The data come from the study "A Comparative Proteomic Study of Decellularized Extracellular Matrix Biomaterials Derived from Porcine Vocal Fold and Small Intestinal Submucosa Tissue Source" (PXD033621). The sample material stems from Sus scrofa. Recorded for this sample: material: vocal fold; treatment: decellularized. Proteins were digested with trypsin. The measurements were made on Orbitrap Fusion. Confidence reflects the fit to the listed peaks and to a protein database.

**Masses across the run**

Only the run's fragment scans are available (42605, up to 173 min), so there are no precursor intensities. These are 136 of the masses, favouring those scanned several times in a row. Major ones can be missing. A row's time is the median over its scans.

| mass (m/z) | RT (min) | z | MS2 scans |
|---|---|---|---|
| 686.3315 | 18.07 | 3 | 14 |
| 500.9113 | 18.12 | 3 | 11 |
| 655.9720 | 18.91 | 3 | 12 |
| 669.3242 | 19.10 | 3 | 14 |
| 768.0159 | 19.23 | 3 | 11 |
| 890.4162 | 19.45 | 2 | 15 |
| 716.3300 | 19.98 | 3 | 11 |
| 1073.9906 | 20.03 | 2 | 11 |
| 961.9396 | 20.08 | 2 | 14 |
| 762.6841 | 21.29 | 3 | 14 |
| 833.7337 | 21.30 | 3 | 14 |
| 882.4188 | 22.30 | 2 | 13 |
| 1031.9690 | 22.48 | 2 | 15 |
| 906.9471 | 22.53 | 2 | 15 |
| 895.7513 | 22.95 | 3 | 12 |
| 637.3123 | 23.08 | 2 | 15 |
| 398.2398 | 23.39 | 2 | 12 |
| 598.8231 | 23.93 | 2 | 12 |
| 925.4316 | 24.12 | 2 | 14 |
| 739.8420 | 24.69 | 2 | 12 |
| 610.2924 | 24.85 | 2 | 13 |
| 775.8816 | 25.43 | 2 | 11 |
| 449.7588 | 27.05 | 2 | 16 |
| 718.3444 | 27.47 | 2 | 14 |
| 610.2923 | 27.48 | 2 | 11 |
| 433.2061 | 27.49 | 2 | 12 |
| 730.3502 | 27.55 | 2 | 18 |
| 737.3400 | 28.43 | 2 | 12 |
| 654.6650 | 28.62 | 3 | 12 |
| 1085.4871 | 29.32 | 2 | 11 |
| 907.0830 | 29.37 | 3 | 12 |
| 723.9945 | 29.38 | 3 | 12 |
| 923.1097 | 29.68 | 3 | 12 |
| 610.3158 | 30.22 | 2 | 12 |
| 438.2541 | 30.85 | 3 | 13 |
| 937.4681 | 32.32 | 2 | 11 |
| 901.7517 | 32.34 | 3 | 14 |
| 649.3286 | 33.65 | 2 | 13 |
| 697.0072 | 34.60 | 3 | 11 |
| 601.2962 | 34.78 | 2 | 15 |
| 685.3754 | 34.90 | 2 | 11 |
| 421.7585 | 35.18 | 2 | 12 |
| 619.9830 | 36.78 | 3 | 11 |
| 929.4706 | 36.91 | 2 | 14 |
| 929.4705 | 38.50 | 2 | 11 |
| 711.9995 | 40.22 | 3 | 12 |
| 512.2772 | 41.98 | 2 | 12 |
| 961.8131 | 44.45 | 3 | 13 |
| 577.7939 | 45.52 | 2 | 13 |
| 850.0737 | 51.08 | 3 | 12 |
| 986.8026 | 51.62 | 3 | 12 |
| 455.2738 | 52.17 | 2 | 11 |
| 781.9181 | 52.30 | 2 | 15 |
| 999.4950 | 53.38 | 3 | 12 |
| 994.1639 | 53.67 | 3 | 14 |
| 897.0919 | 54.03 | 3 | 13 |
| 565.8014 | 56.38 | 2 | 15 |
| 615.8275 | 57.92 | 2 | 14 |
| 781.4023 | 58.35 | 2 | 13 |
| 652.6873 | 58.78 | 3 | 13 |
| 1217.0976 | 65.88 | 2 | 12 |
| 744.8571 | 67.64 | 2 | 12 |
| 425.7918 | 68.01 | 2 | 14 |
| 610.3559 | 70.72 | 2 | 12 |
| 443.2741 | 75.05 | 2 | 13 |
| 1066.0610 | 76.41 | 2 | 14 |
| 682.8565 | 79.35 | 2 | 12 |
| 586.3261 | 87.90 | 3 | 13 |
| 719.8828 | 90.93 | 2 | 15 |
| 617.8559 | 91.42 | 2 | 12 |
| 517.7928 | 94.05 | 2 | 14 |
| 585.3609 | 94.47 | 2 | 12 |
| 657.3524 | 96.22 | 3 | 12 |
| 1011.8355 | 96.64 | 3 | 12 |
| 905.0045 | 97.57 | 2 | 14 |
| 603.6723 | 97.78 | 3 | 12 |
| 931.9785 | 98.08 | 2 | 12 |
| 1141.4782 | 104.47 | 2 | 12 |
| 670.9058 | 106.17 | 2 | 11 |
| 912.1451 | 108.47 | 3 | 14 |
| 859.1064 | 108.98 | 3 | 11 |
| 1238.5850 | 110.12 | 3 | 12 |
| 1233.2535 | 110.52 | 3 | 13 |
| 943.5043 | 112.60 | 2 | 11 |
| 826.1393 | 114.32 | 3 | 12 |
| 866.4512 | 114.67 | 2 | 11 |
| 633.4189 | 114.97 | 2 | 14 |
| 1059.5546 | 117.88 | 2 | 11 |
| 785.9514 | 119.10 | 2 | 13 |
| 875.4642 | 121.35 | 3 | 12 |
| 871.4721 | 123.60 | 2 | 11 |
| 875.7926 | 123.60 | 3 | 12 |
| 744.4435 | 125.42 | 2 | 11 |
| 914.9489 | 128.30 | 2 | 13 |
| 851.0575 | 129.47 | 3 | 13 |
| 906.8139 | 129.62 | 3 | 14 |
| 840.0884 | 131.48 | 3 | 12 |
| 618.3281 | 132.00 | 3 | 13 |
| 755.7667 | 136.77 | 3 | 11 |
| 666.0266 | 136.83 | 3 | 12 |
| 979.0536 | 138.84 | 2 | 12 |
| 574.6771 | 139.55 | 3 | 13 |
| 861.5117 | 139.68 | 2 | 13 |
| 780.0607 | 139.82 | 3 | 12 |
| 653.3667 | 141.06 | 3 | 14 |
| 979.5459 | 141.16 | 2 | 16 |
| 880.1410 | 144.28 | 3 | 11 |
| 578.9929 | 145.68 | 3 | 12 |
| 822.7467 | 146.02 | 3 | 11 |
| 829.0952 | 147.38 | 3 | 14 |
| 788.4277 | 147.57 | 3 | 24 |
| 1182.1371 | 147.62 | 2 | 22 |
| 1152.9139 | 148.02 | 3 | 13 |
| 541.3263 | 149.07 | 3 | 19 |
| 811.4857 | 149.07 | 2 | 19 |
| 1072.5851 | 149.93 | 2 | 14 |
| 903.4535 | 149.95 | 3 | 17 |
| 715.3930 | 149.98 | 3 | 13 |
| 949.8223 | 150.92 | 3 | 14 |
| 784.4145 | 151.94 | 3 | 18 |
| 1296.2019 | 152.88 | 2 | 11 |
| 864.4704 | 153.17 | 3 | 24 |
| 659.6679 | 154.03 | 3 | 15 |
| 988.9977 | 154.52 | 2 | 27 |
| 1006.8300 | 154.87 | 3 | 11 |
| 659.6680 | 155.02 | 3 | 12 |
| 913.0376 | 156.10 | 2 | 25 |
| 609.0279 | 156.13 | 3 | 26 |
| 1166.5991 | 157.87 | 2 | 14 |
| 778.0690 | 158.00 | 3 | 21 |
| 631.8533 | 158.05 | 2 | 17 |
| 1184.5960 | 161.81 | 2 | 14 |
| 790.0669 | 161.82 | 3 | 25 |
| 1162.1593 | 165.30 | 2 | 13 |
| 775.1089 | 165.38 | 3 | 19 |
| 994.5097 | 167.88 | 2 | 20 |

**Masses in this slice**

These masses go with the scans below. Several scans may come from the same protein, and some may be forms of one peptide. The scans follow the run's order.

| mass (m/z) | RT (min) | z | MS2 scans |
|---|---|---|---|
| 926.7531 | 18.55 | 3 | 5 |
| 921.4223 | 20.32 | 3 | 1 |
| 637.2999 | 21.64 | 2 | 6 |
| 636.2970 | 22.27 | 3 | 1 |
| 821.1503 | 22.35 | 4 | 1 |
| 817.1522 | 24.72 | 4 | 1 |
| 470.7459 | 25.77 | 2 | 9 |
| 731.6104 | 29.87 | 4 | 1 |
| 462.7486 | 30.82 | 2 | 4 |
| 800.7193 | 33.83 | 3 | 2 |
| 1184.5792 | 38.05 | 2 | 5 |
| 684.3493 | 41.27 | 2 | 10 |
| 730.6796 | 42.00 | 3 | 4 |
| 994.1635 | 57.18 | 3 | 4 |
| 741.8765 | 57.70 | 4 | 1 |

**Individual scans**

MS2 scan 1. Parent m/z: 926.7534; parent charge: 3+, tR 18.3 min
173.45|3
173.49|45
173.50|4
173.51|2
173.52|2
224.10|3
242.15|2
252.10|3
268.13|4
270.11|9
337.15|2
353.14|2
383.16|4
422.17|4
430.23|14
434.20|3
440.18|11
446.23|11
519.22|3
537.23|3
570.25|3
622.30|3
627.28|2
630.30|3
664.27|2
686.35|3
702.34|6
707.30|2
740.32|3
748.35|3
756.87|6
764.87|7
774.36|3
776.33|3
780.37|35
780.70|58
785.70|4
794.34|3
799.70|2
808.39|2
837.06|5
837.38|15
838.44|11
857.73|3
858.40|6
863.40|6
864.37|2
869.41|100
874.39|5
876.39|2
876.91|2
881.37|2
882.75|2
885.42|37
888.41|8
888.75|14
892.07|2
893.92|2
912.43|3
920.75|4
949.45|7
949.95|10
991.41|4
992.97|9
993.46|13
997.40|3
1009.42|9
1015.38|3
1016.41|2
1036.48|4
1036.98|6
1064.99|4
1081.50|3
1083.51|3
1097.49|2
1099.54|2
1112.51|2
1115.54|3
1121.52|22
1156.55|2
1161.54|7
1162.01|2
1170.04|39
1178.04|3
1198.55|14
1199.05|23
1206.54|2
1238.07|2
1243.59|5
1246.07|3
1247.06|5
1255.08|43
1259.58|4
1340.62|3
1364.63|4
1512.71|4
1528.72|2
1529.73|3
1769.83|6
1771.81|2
Candidate peptides:
1. DGPP[+15.9949]GPP[+15.9949]GSSGAP[+15.9949]GSP[+15.9949]GVSGPKGDAGQP[+15.9949]GEK, probability 60%
2. DGPP[+15.9949]GPP[+15.9949]GSSGAP[+15.9949]GSP[+15.9949]GVSGP[+15.9949]KGDAGQPGEK, probability 10%
From: Collagen type III alpha 1 chain (COL3A1, A0A8D2BLC3), if the peptide is right
Peak annotations, assuming the first: b3-H2O at 252.10, int. GPP[+15.9949] at 268.13, b3 at 270.11, b4 at 383.16, b5-H2O at 422.17, b5 at 440.18, y4 at 446.23, b6-H2O at 519.22, b6 at 537.23, y13++ at 622.30, y7 at 702.34, b8 at 707.30, y16-NH3++ at 748.35, y16++ at 756.87, b9-H2O at 776.33, b9 at 794.34, y28+++ at 837.06, y29+++ at 869.41, y9 at 874.39, y19-NH3++ at 876.91, b10 at 881.37, y19++ at 885.42, y30+++ at 888.41, y30+++ M+1 at 888.75, y20-NH3++ at 912.43, precursor-H2O+++ at 920.75, y21++ at 949.45, y21++ M+1 at 949.95, b12-H2O at 991.41, y22++ at 992.97, y22++ M+1 at 993.46, b12 at 1009.42, y23++ at 1036.48, y23++ M+1 at 1036.98, y24++ at 1064.99, y11 at 1099.54, y25-H2O++ at 1112.51, y25++ at 1121.52, y12 at 1156.55, y26-NH3++ at 1161.54, y26++ at 1170.04, y27++ at 1198.55, y27++ M+1 at 1199.05, y13 at 1243.59, y28-H2O++ at 1246.07, y28++ at 1255.08, y19 at 1769.83

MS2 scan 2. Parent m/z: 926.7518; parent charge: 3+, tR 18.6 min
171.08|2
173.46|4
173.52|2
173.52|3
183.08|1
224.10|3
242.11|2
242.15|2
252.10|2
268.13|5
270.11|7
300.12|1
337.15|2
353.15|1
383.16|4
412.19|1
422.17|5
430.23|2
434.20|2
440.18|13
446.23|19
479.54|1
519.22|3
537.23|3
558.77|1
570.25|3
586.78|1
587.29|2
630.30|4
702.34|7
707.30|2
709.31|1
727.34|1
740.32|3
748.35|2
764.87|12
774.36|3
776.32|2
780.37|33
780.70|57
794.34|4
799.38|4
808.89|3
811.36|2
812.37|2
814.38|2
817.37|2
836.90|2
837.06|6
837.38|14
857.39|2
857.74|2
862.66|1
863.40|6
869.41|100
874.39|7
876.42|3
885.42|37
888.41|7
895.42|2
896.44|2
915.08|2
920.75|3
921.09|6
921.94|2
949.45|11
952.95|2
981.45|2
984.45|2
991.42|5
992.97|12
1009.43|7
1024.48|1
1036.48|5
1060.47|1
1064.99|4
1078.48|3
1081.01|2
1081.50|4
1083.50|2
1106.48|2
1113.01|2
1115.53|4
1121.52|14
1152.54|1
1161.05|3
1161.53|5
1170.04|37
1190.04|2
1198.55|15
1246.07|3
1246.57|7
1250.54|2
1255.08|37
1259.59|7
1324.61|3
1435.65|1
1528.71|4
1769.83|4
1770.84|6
Candidate peptides:
1. DGPP[+15.9949]GPP[+15.9949]GSSGAPGSP[+15.9949]GVSGP[+15.9949]KGDAGQP[+15.9949]GEK, probability 75%
From: Collagen type III alpha 1 chain (COL3A1, A0A8D2BLC3), if the peptide is right
Peak annotations: int. P[+15.9949]G at 171.08, a3 at 242.11, int. P[+15.9949]K at 242.15, b3-H2O at 252.10, int. GPP[+15.9949] at 268.13, b3 at 270.11, int. P[+15.9949]GE at 300.12, b4 at 383.16, b5-H2O at 422.17, b5 at 440.18, y4 at 446.23, b6-H2O at 519.22, b6 at 537.23, y12++ at 586.78, y13++ at 630.30, y7 at 702.34, b8 at 707.30, y16++ at 764.87, b9-H2O at 776.32, b9 at 794.34, y17-H2O++ at 799.38, y8 at 817.37, y18++ at 836.90, y28+++ at 837.06, y28+++ M+1 at 837.38, y29+++ at 869.41, y9 at 874.39, y19-H2O++ at 876.42, y19++ at 885.42, y30+++ at 888.41, precursor-H2O+++ at 920.75, precursor-NH3+++ at 921.09, y21++ at 949.45, b22++ at 952.95, b23++ at 981.45, y22-NH3++ at 984.45, b12-H2O at 991.42, y22++ at 992.97, b12 at 1009.43, y23++ at 1036.48, y24++ at 1064.99, a13 at 1078.48, b13 at 1106.48, y25-NH3++ at 1113.01, y11 at 1115.53, y25++ at 1121.52, y26-H2O++ at 1161.05, y26-NH3++ at 1161.53, y26++ at 1170.04, y27-NH3++ at 1190.04, y27++ at 1198.55, y28-H2O++ at 1246.07, y28-NH3++ at 1246.57, b15 at 1250.54, y28++ at 1255.08, y13 at 1259.59, y16 at 1528.71, y19 at 1769.83, y19 M+1 at 1770.84

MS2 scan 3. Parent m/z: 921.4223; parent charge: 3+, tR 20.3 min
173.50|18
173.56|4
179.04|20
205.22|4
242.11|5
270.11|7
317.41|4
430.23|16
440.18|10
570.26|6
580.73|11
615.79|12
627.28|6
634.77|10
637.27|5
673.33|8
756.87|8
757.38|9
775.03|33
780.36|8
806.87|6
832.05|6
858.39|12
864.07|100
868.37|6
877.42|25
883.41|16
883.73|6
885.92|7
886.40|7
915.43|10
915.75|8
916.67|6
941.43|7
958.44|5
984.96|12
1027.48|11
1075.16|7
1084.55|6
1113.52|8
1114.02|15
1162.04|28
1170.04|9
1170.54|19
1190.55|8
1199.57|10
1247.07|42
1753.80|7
Candidate peptides:
1. DGPP[+15.9949]GPP[+15.9949]GSSGAP[+15.9949]GSP[+15.9949]GVSGPKGDAGQPGEK, probability 25%
2. DGPP[+15.9949]GPP[+15.9949]GSSGAPGSP[+15.9949]GVSGP[+15.9949]KGDAGQPGEK, probability 15%
From: Collagen type III alpha 1 chain (COL3A1, A0A8D2BLC3), if the peptide is right
Peak annotations, assuming the first: a3 at 242.11, b3 at 270.11, y4 at 430.23, b5 at 440.18, y9 at 858.39, y29+++ at 864.07, y19++ at 877.42, precursor-H2O+++ at 915.43, precursor-NH3+++ at 915.75, y21++ at 941.43, y22++ at 984.96, y25++ at 1113.52, y25++ M+1 at 1114.02, y26++ at 1162.04, y27++ at 1190.55, y28++ at 1247.07, y19 at 1753.80

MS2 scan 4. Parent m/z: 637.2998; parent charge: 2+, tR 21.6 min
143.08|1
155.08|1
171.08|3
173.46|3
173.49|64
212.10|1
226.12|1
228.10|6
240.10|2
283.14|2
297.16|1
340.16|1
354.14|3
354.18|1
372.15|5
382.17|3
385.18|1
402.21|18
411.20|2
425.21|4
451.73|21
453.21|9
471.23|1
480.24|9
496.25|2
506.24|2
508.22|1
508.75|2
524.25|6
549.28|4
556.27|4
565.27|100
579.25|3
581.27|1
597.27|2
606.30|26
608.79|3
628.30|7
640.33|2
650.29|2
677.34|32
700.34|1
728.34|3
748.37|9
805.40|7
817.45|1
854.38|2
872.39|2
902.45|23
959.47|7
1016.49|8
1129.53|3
Candidate peptides:
1. GSP[+15.9949]GGPGAAGFP[+15.9949]GGR, probability 75%
From: Collagen type III alpha 1 chain (COL3A1, A0A8D2BLC3), if the peptide is right
Peak annotations: int. AA at 143.08, int. GP at 155.08, int. P[+15.9949]G at 171.08, int. GGP at 212.10, int. PGA at 226.12, int. P[+15.9949]GG at 228.10, b3-H2O at 240.10, int. GPGA at 283.14, int. PGAA at 297.16, b5-H2O at 354.14, int. PGAAG at 354.18, b5 at 372.15, int. P[+15.9949]GGPG at 382.17, y4-NH3 at 385.18, y4 at 402.21, y10++ at 451.73, int. P[+15.9949]GGPGA at 453.21, y11++ at 480.24, b7-H2O at 508.22, y12++ at 508.75, y5 at 549.28, y13++ at 565.27, b8-H2O at 579.25, b8 at 597.27, y6 at 606.30, y14++ at 608.79, precursor-H2O++ at 628.30, b9-H2O at 650.29, y7 at 677.34, y8 at 748.37, y9 at 805.40, b11-H2O at 854.38, b11 at 872.39, y10 at 902.45, y11 at 959.47, y12 at 1016.49, y13 at 1129.53

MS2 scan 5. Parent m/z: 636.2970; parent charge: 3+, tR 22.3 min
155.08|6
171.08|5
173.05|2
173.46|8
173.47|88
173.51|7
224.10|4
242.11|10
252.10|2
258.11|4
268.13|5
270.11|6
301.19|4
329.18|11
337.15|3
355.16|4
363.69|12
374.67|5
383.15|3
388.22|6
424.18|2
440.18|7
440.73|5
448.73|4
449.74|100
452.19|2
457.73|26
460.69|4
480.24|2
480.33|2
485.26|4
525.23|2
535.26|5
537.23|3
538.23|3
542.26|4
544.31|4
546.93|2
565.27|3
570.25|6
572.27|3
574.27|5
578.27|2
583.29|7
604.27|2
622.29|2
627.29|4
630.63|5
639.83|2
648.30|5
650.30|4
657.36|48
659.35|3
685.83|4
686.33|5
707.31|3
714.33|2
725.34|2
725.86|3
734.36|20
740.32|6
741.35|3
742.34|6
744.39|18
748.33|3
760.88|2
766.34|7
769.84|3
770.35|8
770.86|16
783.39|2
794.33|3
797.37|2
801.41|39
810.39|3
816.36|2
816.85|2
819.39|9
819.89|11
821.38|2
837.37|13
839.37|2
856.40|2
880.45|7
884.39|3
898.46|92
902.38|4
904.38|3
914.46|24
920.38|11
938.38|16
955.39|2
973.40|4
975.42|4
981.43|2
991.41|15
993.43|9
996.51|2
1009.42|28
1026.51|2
Candidate peptides:
1. DGPP[+15.9949]GPP[+15.9949]GSSGAPGSP[+15.9949]GVSGPK, probability 75%
From: Collagen type III alpha 1 chain (COL3A1, A0A8D2BLC3), if the peptide is right
Peak annotations: int. GP at 155.08, int. P[+15.9949]G at 171.08, b2 at 173.05, a3 at 242.11, b3-H2O at 252.10, int. P[+15.9949]GS at 258.11, int. GPP[+15.9949] at 268.13, b3 at 270.11, y3 at 301.19, y7++ at 329.18, a4 at 355.16, y8-H2O++ at 363.69, b4 at 383.15, y4 at 388.22, b5 at 440.18, y10-H2O++ at 440.73, y10++ at 449.74, y11++ at 485.26, int. P[+15.9949]GPP[+15.9949]GS at 525.23, b6 at 537.23, y6 at 544.31, precursor-NH3+++ at 630.63, y7 at 657.36, y16++ at 685.83, y16++ M+1 at 686.33, b8 at 707.31, y17++ at 734.36, y8 at 744.39, a9 at 766.34, y9-H2O at 783.39, b9 at 794.33, y9 at 801.41, y19-H2O++ at 810.39, y19++ at 819.39, y19++ M+1 at 819.89, y10-H2O at 880.45, y10 at 898.46, b11-H2O at 920.38, b11 at 938.38, a12 at 981.43, b12-H2O at 991.41, b12 at 1009.42, y12 at 1026.51

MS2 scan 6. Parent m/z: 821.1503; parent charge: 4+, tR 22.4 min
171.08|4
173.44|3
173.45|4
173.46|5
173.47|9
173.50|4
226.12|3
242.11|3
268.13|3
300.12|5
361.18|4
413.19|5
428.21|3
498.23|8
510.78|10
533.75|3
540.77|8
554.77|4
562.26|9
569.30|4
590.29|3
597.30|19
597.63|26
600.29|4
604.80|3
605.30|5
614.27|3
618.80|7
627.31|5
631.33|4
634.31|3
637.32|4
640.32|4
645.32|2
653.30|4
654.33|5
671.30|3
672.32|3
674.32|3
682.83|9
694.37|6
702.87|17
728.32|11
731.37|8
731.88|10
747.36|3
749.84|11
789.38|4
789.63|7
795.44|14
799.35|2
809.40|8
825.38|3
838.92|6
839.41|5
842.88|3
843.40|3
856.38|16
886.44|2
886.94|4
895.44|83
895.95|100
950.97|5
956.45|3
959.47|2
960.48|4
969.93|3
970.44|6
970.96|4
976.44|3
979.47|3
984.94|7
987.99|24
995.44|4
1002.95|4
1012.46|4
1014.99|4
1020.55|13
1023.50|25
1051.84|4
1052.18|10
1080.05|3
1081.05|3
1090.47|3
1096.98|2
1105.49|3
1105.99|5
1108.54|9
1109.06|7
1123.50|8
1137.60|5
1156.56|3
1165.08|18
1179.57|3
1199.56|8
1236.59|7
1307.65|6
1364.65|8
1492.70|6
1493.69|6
Candidate peptides:
1. GAP[+15.9949]GEKGEGGPP[+15.9949]GIAGQP[+15.9949]GGTGPP[+15.9949]GPP[+15.9949]GPQGVKGER, probability 30%
From: Collagen type III alpha 1 chain (COL3A1, A0A8D2BLC3), if the peptide is right
Peak annotations: int. P[+15.9949]G at 171.08, int. PQ at 226.12, b3 at 242.11, int. GPP[+15.9949] at 268.13, int. P[+15.9949]GE at 300.12, y3 at 361.18, int. P[+15.9949]GEK at 428.21, b12++ at 533.75, b13++ at 562.26, y11++ at 569.30, y19+++ at 597.30, y19+++ M+1 at 597.63, int. P[+15.9949]GEKGE at 614.27, b14++ at 618.80, b15-H2O++ at 645.32, b16++ at 682.83, y14++ at 702.87, y15++ at 731.37, y15++ M+1 at 731.88, b9 at 799.35, y26+++ at 809.40, y18++ at 838.92, b10 at 856.38, y19-H2O++ at 886.44, y19-NH3++ at 886.94, y19++ at 895.44, y19++ M+1 at 895.95, y20-NH3++ at 950.97, y20++ at 959.47, y21++ at 987.99, y22-NH3++ at 1014.99, y22++ at 1023.50, y34+++ at 1051.84, y34+++ M+1 at 1052.18, y23++ at 1080.05, b13-H2O at 1105.49, b13 at 1123.50, y11 at 1137.60, y25-NH3++ at 1156.56, y25++ at 1165.08, b14 at 1236.59, y13 at 1307.65, b16 at 1364.65, b17 at 1492.70, b17 M+1 at 1493.69

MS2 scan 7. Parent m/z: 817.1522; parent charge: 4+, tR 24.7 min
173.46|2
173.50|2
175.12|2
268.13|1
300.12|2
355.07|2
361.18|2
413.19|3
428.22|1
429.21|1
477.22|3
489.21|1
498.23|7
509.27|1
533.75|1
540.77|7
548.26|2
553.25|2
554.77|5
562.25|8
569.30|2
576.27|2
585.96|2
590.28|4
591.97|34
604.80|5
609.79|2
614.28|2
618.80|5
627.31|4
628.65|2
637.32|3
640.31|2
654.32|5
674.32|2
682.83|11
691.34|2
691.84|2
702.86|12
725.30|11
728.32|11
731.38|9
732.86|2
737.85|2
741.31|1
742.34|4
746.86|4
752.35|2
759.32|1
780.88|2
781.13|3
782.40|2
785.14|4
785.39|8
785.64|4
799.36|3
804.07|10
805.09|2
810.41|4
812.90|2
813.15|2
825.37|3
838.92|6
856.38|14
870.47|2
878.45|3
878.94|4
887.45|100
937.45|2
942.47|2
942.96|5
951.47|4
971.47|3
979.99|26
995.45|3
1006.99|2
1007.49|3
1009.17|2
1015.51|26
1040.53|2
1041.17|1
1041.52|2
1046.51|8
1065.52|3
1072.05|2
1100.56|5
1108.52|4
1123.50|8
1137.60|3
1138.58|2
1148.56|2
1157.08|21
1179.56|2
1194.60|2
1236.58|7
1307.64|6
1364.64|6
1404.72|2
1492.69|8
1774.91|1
Candidate peptides:
1. GAP[+15.9949]GEKGEGGPP[+15.9949]GIAGQPGGTGPP[+15.9949]GPP[+15.9949]GPQGVKGER, probability 65%
From: Collagen type III alpha 1 chain (COL3A1, A0A8D2BLC3), if the peptide is right
Peak annotations: y1 at 175.12, int. GPP[+15.9949] at 268.13, int. P[+15.9949]GE at 300.12, y3 at 361.18, b11++ at 477.22, b13-H2O++ at 553.25, b13++ at 562.25, y11++ at 569.30, y19+++ at 591.97, b14-H2O++ at 609.79, b14++ at 618.80, b16++ at 682.83, y14++ at 702.86, b8-NH3 at 725.30, y15++ at 731.38, b17-H2O++ at 737.85, b8 at 742.34, b17++ at 746.86, y34++++ at 785.14, y34++++ M+1 at 785.39, y34++++ M+2 at 785.64, b9 at 799.36, y26+++ at 804.07, y17++ at 810.41, precursor-NH3++++ at 812.90, precursor-NH3++++ M+1 at 813.15, y18++ at 838.92, b10 at 856.38, y19-H2O++ at 878.45, y19-NH3++ at 878.94, y19++ at 887.45, y20-H2O++ at 942.47, y20-NH3++ at 942.96, y20++ at 951.47, y21-NH3++ at 971.47, y21++ at 979.99, y22-NH3++ at 1006.99, y22-NH3++ M+1 at 1007.49, y22++ at 1015.51, y34+++ at 1046.51, y23++ at 1072.05, y24++ at 1100.56, b13 at 1123.50, y11 at 1137.60, y25-NH3++ at 1148.56, y25++ at 1157.08, b14 at 1236.58, b16 at 1364.64, y14 at 1404.72, b17 at 1492.69

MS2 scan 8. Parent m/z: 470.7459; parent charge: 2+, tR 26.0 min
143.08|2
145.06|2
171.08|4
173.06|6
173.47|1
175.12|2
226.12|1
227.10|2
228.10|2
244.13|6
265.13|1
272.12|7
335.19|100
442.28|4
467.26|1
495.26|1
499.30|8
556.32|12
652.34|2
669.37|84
Candidate peptides:
1. DGVP[+15.9949]GGPGLR, probability 90%
From: Collagen type III alpha 1 chain (COL3A1, A0A8D2BLC3)
Peak annotations: int. P[+15.9949]G-CO at 143.08, a2 at 145.06, int. P[+15.9949]G at 171.08, b2 at 173.06, y1 at 175.12, int. P[+15.9949]GG at 228.10, a3 at 244.13, b3 at 272.12, y7++ at 335.19, y4 at 442.28, int. P[+15.9949]GGPGL at 495.26, y5 at 499.30, y6 at 556.32, y7-NH3 at 652.34, y7 at 669.37

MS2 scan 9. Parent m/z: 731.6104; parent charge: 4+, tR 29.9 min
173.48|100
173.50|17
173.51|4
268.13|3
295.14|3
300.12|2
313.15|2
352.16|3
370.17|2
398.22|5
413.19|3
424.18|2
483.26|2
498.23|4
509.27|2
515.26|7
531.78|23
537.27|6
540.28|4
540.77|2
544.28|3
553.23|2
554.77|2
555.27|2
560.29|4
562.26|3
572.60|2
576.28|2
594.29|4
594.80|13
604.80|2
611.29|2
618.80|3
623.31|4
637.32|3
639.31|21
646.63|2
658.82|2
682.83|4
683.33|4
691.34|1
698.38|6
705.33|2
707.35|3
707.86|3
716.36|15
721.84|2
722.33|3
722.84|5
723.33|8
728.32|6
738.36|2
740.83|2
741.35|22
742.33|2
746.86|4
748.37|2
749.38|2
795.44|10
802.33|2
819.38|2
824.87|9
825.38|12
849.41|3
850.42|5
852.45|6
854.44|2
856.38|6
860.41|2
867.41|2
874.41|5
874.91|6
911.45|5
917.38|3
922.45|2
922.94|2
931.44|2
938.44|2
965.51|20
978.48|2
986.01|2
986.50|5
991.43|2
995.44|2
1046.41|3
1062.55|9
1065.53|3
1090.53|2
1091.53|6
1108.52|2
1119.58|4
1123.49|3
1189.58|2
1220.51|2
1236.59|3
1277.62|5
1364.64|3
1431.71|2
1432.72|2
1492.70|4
Candidate peptides:
1. GAP[+15.9949]GEKGEGGPP[+15.9949]GIAGQPGGTGPP[+15.9949]GPP[+15.9949]GPQGVK, probability 30%
From: Collagen type III alpha 1 chain (COL3A1, A0A8D2BLC3), if the peptide is right
Peak annotations: int. GPP[+15.9949] at 268.13, int. P[+15.9949]GE at 300.12, int. PGGT at 313.15, int. PGGTG at 370.17, y8++ at 398.22, y10++ at 483.26, int. PP[+15.9949]GIAG at 509.27, y11++ at 531.78, int. P[+15.9949]GIAGQ at 540.28, y12++ at 560.29, b13++ at 562.26, b14++ at 618.80, y15-H2O++ at 658.82, b16++ at 682.83, b16++ M+1 at 683.33, y7 at 698.38, y16-H2O++ at 707.35, y16-NH3++ at 707.86, y16++ at 716.36, b8 at 742.33, b17++ at 746.86, y8 at 795.44, y9 at 852.45, b10 at 856.38, b22-H2O++ at 922.45, b22-NH3++ at 922.94, b22++ at 931.44, y10 at 965.51, y22++ at 986.01, y11 at 1062.55, y25++ at 1091.53, y12 at 1119.58, b13 at 1123.49, b28-H2O++ at 1189.58, b14 at 1236.59, b16 at 1364.64, y16 at 1431.71, y16 M+1 at 1432.72, b17 at 1492.70

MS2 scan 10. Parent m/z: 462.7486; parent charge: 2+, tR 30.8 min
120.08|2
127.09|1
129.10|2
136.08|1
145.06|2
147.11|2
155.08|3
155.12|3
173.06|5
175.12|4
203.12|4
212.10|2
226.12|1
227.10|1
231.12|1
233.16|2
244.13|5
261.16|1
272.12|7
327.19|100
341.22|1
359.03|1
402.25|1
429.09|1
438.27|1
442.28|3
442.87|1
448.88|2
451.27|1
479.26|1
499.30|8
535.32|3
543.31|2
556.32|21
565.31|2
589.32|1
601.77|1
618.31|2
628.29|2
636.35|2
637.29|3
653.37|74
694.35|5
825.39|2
Compared with scan 8, this peptide measures about 15.99 Da lighter. Shared peaks include scan 8's b2, b3, y1, y4, y5 and y6. Moved by the same mass, divided by the ion's charge: that scan's y7 to 653.37, y7++ to 327.19.
Candidate peptides:
1. DGVPGGPGLR, probability 99%
From: Collagen type III alpha 1 chain (COL3A1, A0A8D2BLC3)
Peak annotations: int. PG-CO at 127.09, a2 at 145.06, int. PG at 155.08, b2 at 173.06, y1 at 175.12, int. PGG at 212.10, a3 at 244.13, b3 at 272.12, y7++ at 327.19, y4 at 442.28, int. PGGPGL at 479.26, y5 at 499.30, y6 at 556.32, y7-NH3 at 636.35, b8 at 637.29, y7 at 653.37

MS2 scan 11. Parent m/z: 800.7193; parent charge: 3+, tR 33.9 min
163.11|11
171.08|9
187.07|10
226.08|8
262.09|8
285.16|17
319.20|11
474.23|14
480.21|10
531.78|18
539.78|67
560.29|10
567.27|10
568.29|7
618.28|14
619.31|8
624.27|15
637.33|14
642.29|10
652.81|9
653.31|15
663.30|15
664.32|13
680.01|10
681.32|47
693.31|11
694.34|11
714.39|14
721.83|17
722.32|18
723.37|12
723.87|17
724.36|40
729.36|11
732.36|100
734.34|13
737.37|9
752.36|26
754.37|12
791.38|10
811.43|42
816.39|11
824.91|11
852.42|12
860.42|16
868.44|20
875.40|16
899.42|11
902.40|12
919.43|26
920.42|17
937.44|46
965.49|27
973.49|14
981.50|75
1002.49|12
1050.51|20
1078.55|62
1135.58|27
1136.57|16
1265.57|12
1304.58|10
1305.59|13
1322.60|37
Candidate peptides: not identified

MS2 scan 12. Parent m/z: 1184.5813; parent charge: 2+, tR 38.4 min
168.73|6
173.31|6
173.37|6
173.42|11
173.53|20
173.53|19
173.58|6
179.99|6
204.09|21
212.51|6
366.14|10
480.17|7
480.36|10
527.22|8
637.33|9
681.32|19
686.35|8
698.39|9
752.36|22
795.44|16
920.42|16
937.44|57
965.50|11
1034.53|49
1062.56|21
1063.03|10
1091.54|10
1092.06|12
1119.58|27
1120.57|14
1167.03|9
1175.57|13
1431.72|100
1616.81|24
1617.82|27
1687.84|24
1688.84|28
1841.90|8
Candidate peptides:
1. GEGGPP[+15.9949]GIAGQPGGTGPP[+15.9949]GPP[+15.9949]GPQGVK, probability 35%
From: Collagen type III alpha 1 chain (COL3A1, A0A8D2BLC3), if the peptide is right
Peak annotations: b8 at 681.32, y7 at 698.39, b9 at 752.36, y8 at 795.44, b11-NH3 at 920.42, b11 at 937.44, y10 at 965.50, y23++ at 1034.53, y11 at 1062.56, y24++ at 1063.03, y25++ at 1091.54, y12 at 1119.58, precursor-H2O++ at 1175.57, y16 at 1431.72, y18 at 1616.81, y18 M+1 at 1617.82, y19 at 1687.84, y19 M+1 at 1688.84

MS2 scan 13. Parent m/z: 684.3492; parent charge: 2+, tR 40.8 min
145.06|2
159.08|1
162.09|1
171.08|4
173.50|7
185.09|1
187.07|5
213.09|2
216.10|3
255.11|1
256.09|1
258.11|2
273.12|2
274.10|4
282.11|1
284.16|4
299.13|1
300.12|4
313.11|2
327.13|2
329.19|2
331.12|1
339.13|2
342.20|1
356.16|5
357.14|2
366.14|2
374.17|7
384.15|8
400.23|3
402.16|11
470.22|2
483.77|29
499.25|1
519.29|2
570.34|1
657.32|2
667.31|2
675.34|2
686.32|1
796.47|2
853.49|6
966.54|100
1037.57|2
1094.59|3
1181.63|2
Candidate peptides:
1. GESGAP[+15.9949]GLP[+15.9949]GIAGPR, probability 90%
From: Collagen type III alpha 1 chain (COL3A1, A0A8D2BLC3)
Peak annotations: int. SG at 145.06, a2 at 159.08, int. P[+15.9949]G at 171.08, int. AP[+15.9949] at 185.09, b2 at 187.07, int. SGA at 216.10, b3-H2O at 256.09, b3 at 274.10, int. P[+15.9949]GL at 284.16, int. GAP[+15.9949]G at 299.13, b4-H2O at 313.11, y3 at 329.19, b4 at 331.12, y7++ at 342.20, a5 at 374.17, b5-H2O at 384.15, y4 at 400.23, b5 at 402.16, y10++ at 483.77, y11++ at 519.29, y6 at 570.34, b8-H2O at 667.31, precursor-H2O++ at 675.34, y8 at 796.47, y9 at 853.49, y10 at 966.54, y11 at 1037.57, y12 at 1094.59, y13 at 1181.63

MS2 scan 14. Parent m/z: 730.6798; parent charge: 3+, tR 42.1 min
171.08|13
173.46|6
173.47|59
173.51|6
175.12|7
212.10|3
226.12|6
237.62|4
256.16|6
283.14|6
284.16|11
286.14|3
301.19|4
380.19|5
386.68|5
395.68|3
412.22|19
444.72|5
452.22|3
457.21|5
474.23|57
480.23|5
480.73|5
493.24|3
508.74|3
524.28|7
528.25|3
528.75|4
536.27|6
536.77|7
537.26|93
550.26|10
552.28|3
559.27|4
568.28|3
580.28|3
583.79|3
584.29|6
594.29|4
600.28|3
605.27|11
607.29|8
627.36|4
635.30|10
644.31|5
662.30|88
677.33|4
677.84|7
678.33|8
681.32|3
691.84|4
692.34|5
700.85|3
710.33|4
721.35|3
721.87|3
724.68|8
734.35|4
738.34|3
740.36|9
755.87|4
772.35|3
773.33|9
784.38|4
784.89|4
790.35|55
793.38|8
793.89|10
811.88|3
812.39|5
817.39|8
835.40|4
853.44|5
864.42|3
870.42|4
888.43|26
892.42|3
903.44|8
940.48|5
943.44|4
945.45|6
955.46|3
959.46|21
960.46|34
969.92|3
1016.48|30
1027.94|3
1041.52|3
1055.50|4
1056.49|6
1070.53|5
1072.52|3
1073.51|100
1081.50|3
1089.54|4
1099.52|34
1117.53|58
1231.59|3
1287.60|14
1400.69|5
Candidate peptides:
1. GPAGPP[+15.9949]GPP[+15.9949]GAAGTP[+15.9949]GLQGMP[+15.9949]GER, probability 65%
From: Collagen type III alpha 1 chain (COL3A1, A0A8D2BLC3), if the peptide is right
Peak annotations: int. P[+15.9949]G at 171.08, y1 at 175.12, b3 at 226.12, y4++ at 237.62, b4 at 283.14, int. P[+15.9949]GL at 284.16, b5 at 380.19, y7-H2O++ at 386.68, y7++ at 395.68, int. P[+15.9949]GLQ at 412.22, y8++ at 452.22, y4-NH3 at 457.21, y4 at 474.23, y9++ at 480.73, b6 at 493.24, y10-H2O++ at 528.25, y10-NH3++ at 528.75, y10++ at 537.26, b7 at 550.26, int. P[+15.9949]GLQGM at 600.28, y5 at 605.27, y12-H2O++ at 607.29, y6 at 662.30, precursor-H2O+++ at 724.68, y7-H2O at 772.35, y7-NH3 at 773.33, y7 at 790.35, y17-H2O++ at 811.88, b10 at 817.39, b11 at 888.43, y8 at 903.44, y9-NH3 at 943.44, y20-H2O++ at 945.45, b12 at 959.46, y9 at 960.46, b13 at 1016.48, y10-H2O at 1055.50, y10-NH3 at 1056.49, y10 at 1073.51, a14 at 1089.54, b14-H2O at 1099.52, b14 at 1117.53, y12 at 1231.59, b16 at 1287.60, b17 at 1400.69

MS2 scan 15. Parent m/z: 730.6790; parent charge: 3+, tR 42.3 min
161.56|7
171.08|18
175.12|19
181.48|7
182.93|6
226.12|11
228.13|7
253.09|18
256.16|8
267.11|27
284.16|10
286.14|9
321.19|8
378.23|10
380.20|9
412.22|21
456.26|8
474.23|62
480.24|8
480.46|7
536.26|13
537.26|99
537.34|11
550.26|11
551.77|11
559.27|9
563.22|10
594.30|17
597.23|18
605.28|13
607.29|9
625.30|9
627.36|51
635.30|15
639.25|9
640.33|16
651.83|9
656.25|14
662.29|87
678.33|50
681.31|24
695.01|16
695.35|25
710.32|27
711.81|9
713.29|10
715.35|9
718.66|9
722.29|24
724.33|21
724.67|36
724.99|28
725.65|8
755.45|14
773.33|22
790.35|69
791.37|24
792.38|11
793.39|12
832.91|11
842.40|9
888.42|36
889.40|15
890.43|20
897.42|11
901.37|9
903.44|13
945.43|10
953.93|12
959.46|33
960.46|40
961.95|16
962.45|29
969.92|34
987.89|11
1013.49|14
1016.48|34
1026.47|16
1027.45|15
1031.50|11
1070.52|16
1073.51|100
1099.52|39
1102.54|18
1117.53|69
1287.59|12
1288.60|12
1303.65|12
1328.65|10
Candidate peptides:
1. GPAGPP[+15.9949]GPP[+15.9949]GAAGTP[+15.9949]GLQGMP[+15.9949]GER, probability 65%
From: Collagen type III alpha 1 chain (COL3A1, A0A8D2BLC3), if the peptide is right
Peak annotations: int. P[+15.9949]G at 171.08, y1 at 175.12, b3 at 226.12, int. P[+15.9949]GL at 284.16, b5 at 380.20, int. P[+15.9949]GLQ at 412.22, y4 at 474.23, y10++ at 537.26, b7 at 550.26, y5 at 605.28, y12-H2O++ at 607.29, y6 at 662.29, precursor-H2O+++ at 724.67, y7-NH3 at 773.33, y7 at 790.35, b11 at 888.42, y19-NH3++ at 897.42, y8 at 903.44, b12 at 959.46, y9 at 960.46, b13 at 1016.48, y10 at 1073.51, b14-H2O at 1099.52, b14 at 1117.53, b16 at 1287.59, b16 M+1 at 1288.60

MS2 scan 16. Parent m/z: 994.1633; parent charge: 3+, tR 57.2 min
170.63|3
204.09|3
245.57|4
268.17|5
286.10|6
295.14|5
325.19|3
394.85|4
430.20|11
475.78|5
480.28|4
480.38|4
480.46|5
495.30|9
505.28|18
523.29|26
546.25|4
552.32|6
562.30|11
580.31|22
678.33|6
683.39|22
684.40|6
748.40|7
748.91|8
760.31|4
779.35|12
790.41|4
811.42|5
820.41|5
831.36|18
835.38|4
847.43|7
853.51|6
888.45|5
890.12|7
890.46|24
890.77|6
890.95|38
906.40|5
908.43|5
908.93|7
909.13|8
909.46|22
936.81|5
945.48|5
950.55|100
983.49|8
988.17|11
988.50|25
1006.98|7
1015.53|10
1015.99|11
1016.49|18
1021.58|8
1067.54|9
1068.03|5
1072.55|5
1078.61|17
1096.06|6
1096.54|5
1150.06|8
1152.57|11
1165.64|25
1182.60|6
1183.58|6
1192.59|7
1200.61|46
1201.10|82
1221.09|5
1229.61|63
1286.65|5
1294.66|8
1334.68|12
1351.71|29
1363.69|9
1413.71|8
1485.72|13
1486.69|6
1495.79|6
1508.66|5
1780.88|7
Candidate peptides: unidentified

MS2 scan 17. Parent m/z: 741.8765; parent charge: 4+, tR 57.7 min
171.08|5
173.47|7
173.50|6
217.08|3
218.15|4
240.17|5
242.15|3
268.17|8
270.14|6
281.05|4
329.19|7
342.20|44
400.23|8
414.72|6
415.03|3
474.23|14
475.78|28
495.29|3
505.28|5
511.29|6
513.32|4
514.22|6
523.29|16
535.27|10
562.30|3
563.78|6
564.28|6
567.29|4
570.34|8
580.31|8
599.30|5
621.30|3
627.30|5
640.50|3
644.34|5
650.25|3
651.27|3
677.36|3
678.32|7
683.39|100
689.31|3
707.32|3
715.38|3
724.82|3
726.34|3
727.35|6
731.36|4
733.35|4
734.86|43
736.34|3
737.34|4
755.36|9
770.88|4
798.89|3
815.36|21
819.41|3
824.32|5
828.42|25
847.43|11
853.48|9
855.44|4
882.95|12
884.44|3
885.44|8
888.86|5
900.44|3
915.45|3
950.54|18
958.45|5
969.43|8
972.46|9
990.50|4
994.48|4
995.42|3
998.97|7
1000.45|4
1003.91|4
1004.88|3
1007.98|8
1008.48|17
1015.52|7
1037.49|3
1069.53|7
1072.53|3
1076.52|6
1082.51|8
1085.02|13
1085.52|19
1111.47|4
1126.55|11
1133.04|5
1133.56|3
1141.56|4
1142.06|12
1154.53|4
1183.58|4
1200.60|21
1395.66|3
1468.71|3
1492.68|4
Against scan 13, this peptide measures about 1596.79 Da heavier. Shared peaks include scan 13's y3, y4, y6, y7++ and y9.
Candidate peptides:
1. GPTGPIGPP[+15.9949]GPAGQP[+15.9949]GDKGESGAPGLP[+15.9949]GIAGPR, probability 70%
From: Collagen type III alpha 1 chain (COL3A1, A0A8D2BLC3), if the peptide is right
Peak annotations: int. P[+15.9949]G at 171.08, int. ES at 217.08, int. GIA at 242.15, int. GPI at 268.17, y3 at 329.19, y7++ at 342.20, y4 at 400.23, y10++ at 475.78, a6 at 495.29, b6-H2O at 505.28, y11++ at 511.29, y5 at 513.32, b6 at 523.29, b7-H2O at 562.30, y6 at 570.34, b7 at 580.31, b8 at 677.36, y7 at 683.39, b18-NH3++ at 798.89, b10 at 847.43, y9 at 853.48, y19++ at 882.95, b20++ at 900.44, y10 at 950.54, b22++ at 972.46, b23-H2O++ at 998.97, b23++ at 1007.98, b23++ M+1 at 1008.48, b12 at 1015.52, b13 at 1072.53, b25-NH3++ at 1076.52, b25++ at 1085.02, b25++ M+1 at 1085.52, b26-NH3++ at 1133.04, b26++ at 1141.56, b26++ M+1 at 1142.06, b14-NH3 at 1183.58, b14 at 1200.60

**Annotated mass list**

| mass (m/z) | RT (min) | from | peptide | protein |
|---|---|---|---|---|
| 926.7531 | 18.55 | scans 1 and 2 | DGPP[+15.9949]GPP[+15.9949]GSSGAPGSP[+15.9949]GVSGP[+15.9949]KGDAGQP[+15.9949]GEK (uncertain) | COL3A1, if the peptide is right |
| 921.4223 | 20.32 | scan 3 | DGPP[+15.9949]GPP[+15.9949]GSSGAP[+15.9949]GSP[+15.9949]GVSGPKGDAGQPGEK (only a guess) | COL3A1, if the peptide is right |
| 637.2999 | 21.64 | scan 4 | GSP[+15.9949]GGPGAAGFP[+15.9949]GGR (uncertain) | COL3A1, if the peptide is right |
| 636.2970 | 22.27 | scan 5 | DGPP[+15.9949]GPP[+15.9949]GSSGAPGSP[+15.9949]GVSGPK (uncertain) | COL3A1, if the peptide is right |
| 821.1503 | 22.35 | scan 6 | GAP[+15.9949]GEKGEGGPP[+15.9949]GIAGQP[+15.9949]GGTGPP[+15.9949]GPP[+15.9949]GPQGVKGER (only a guess) | COL3A1, if the peptide is right |
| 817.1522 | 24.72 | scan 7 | GAP[+15.9949]GEKGEGGPP[+15.9949]GIAGQPGGTGPP[+15.9949]GPP[+15.9949]GPQGVKGER (uncertain) | COL3A1, if the peptide is right |
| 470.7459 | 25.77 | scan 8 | DGVP[+15.9949]GGPGLR | COL3A1 |
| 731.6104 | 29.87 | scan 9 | GAP[+15.9949]GEKGEGGPP[+15.9949]GIAGQPGGTGPP[+15.9949]GPP[+15.9949]GPQGVK (only a guess) | COL3A1, if the peptide is right |
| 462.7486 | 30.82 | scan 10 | DGVPGGPGLR | COL3A1 |
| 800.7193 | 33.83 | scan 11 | not assigned | - |
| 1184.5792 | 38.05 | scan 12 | GEGGPP[+15.9949]GIAGQPGGTGPP[+15.9949]GPP[+15.9949]GPQGVK (only a guess) | COL3A1, if the peptide is right |
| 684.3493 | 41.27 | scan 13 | GESGAP[+15.9949]GLP[+15.9949]GIAGPR | COL3A1 |
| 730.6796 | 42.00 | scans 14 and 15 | GPAGPP[+15.9949]GPP[+15.9949]GAAGTP[+15.9949]GLQGMP[+15.9949]GER (uncertain) | COL3A1, if the peptide is right |
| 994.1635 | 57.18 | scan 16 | not assigned | - |
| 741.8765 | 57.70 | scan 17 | GPTGPIGPP[+15.9949]GPAGQP[+15.9949]GDKGESGAPGLP[+15.9949]GIAGPR (uncertain) | COL3A1, if the peptide is right |

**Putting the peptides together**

- Scans 8, 10 and 13: 2 peptides of Collagen type III alpha 1 chain (COL3A1, A0A8D2BLC3). These scans cover residues 533-542 and 786-800 of its 1471 residues. Scans 1, 2, 3, 4, 5, 6, 7, 9, 12, 14, 15 and 17 may belong here too.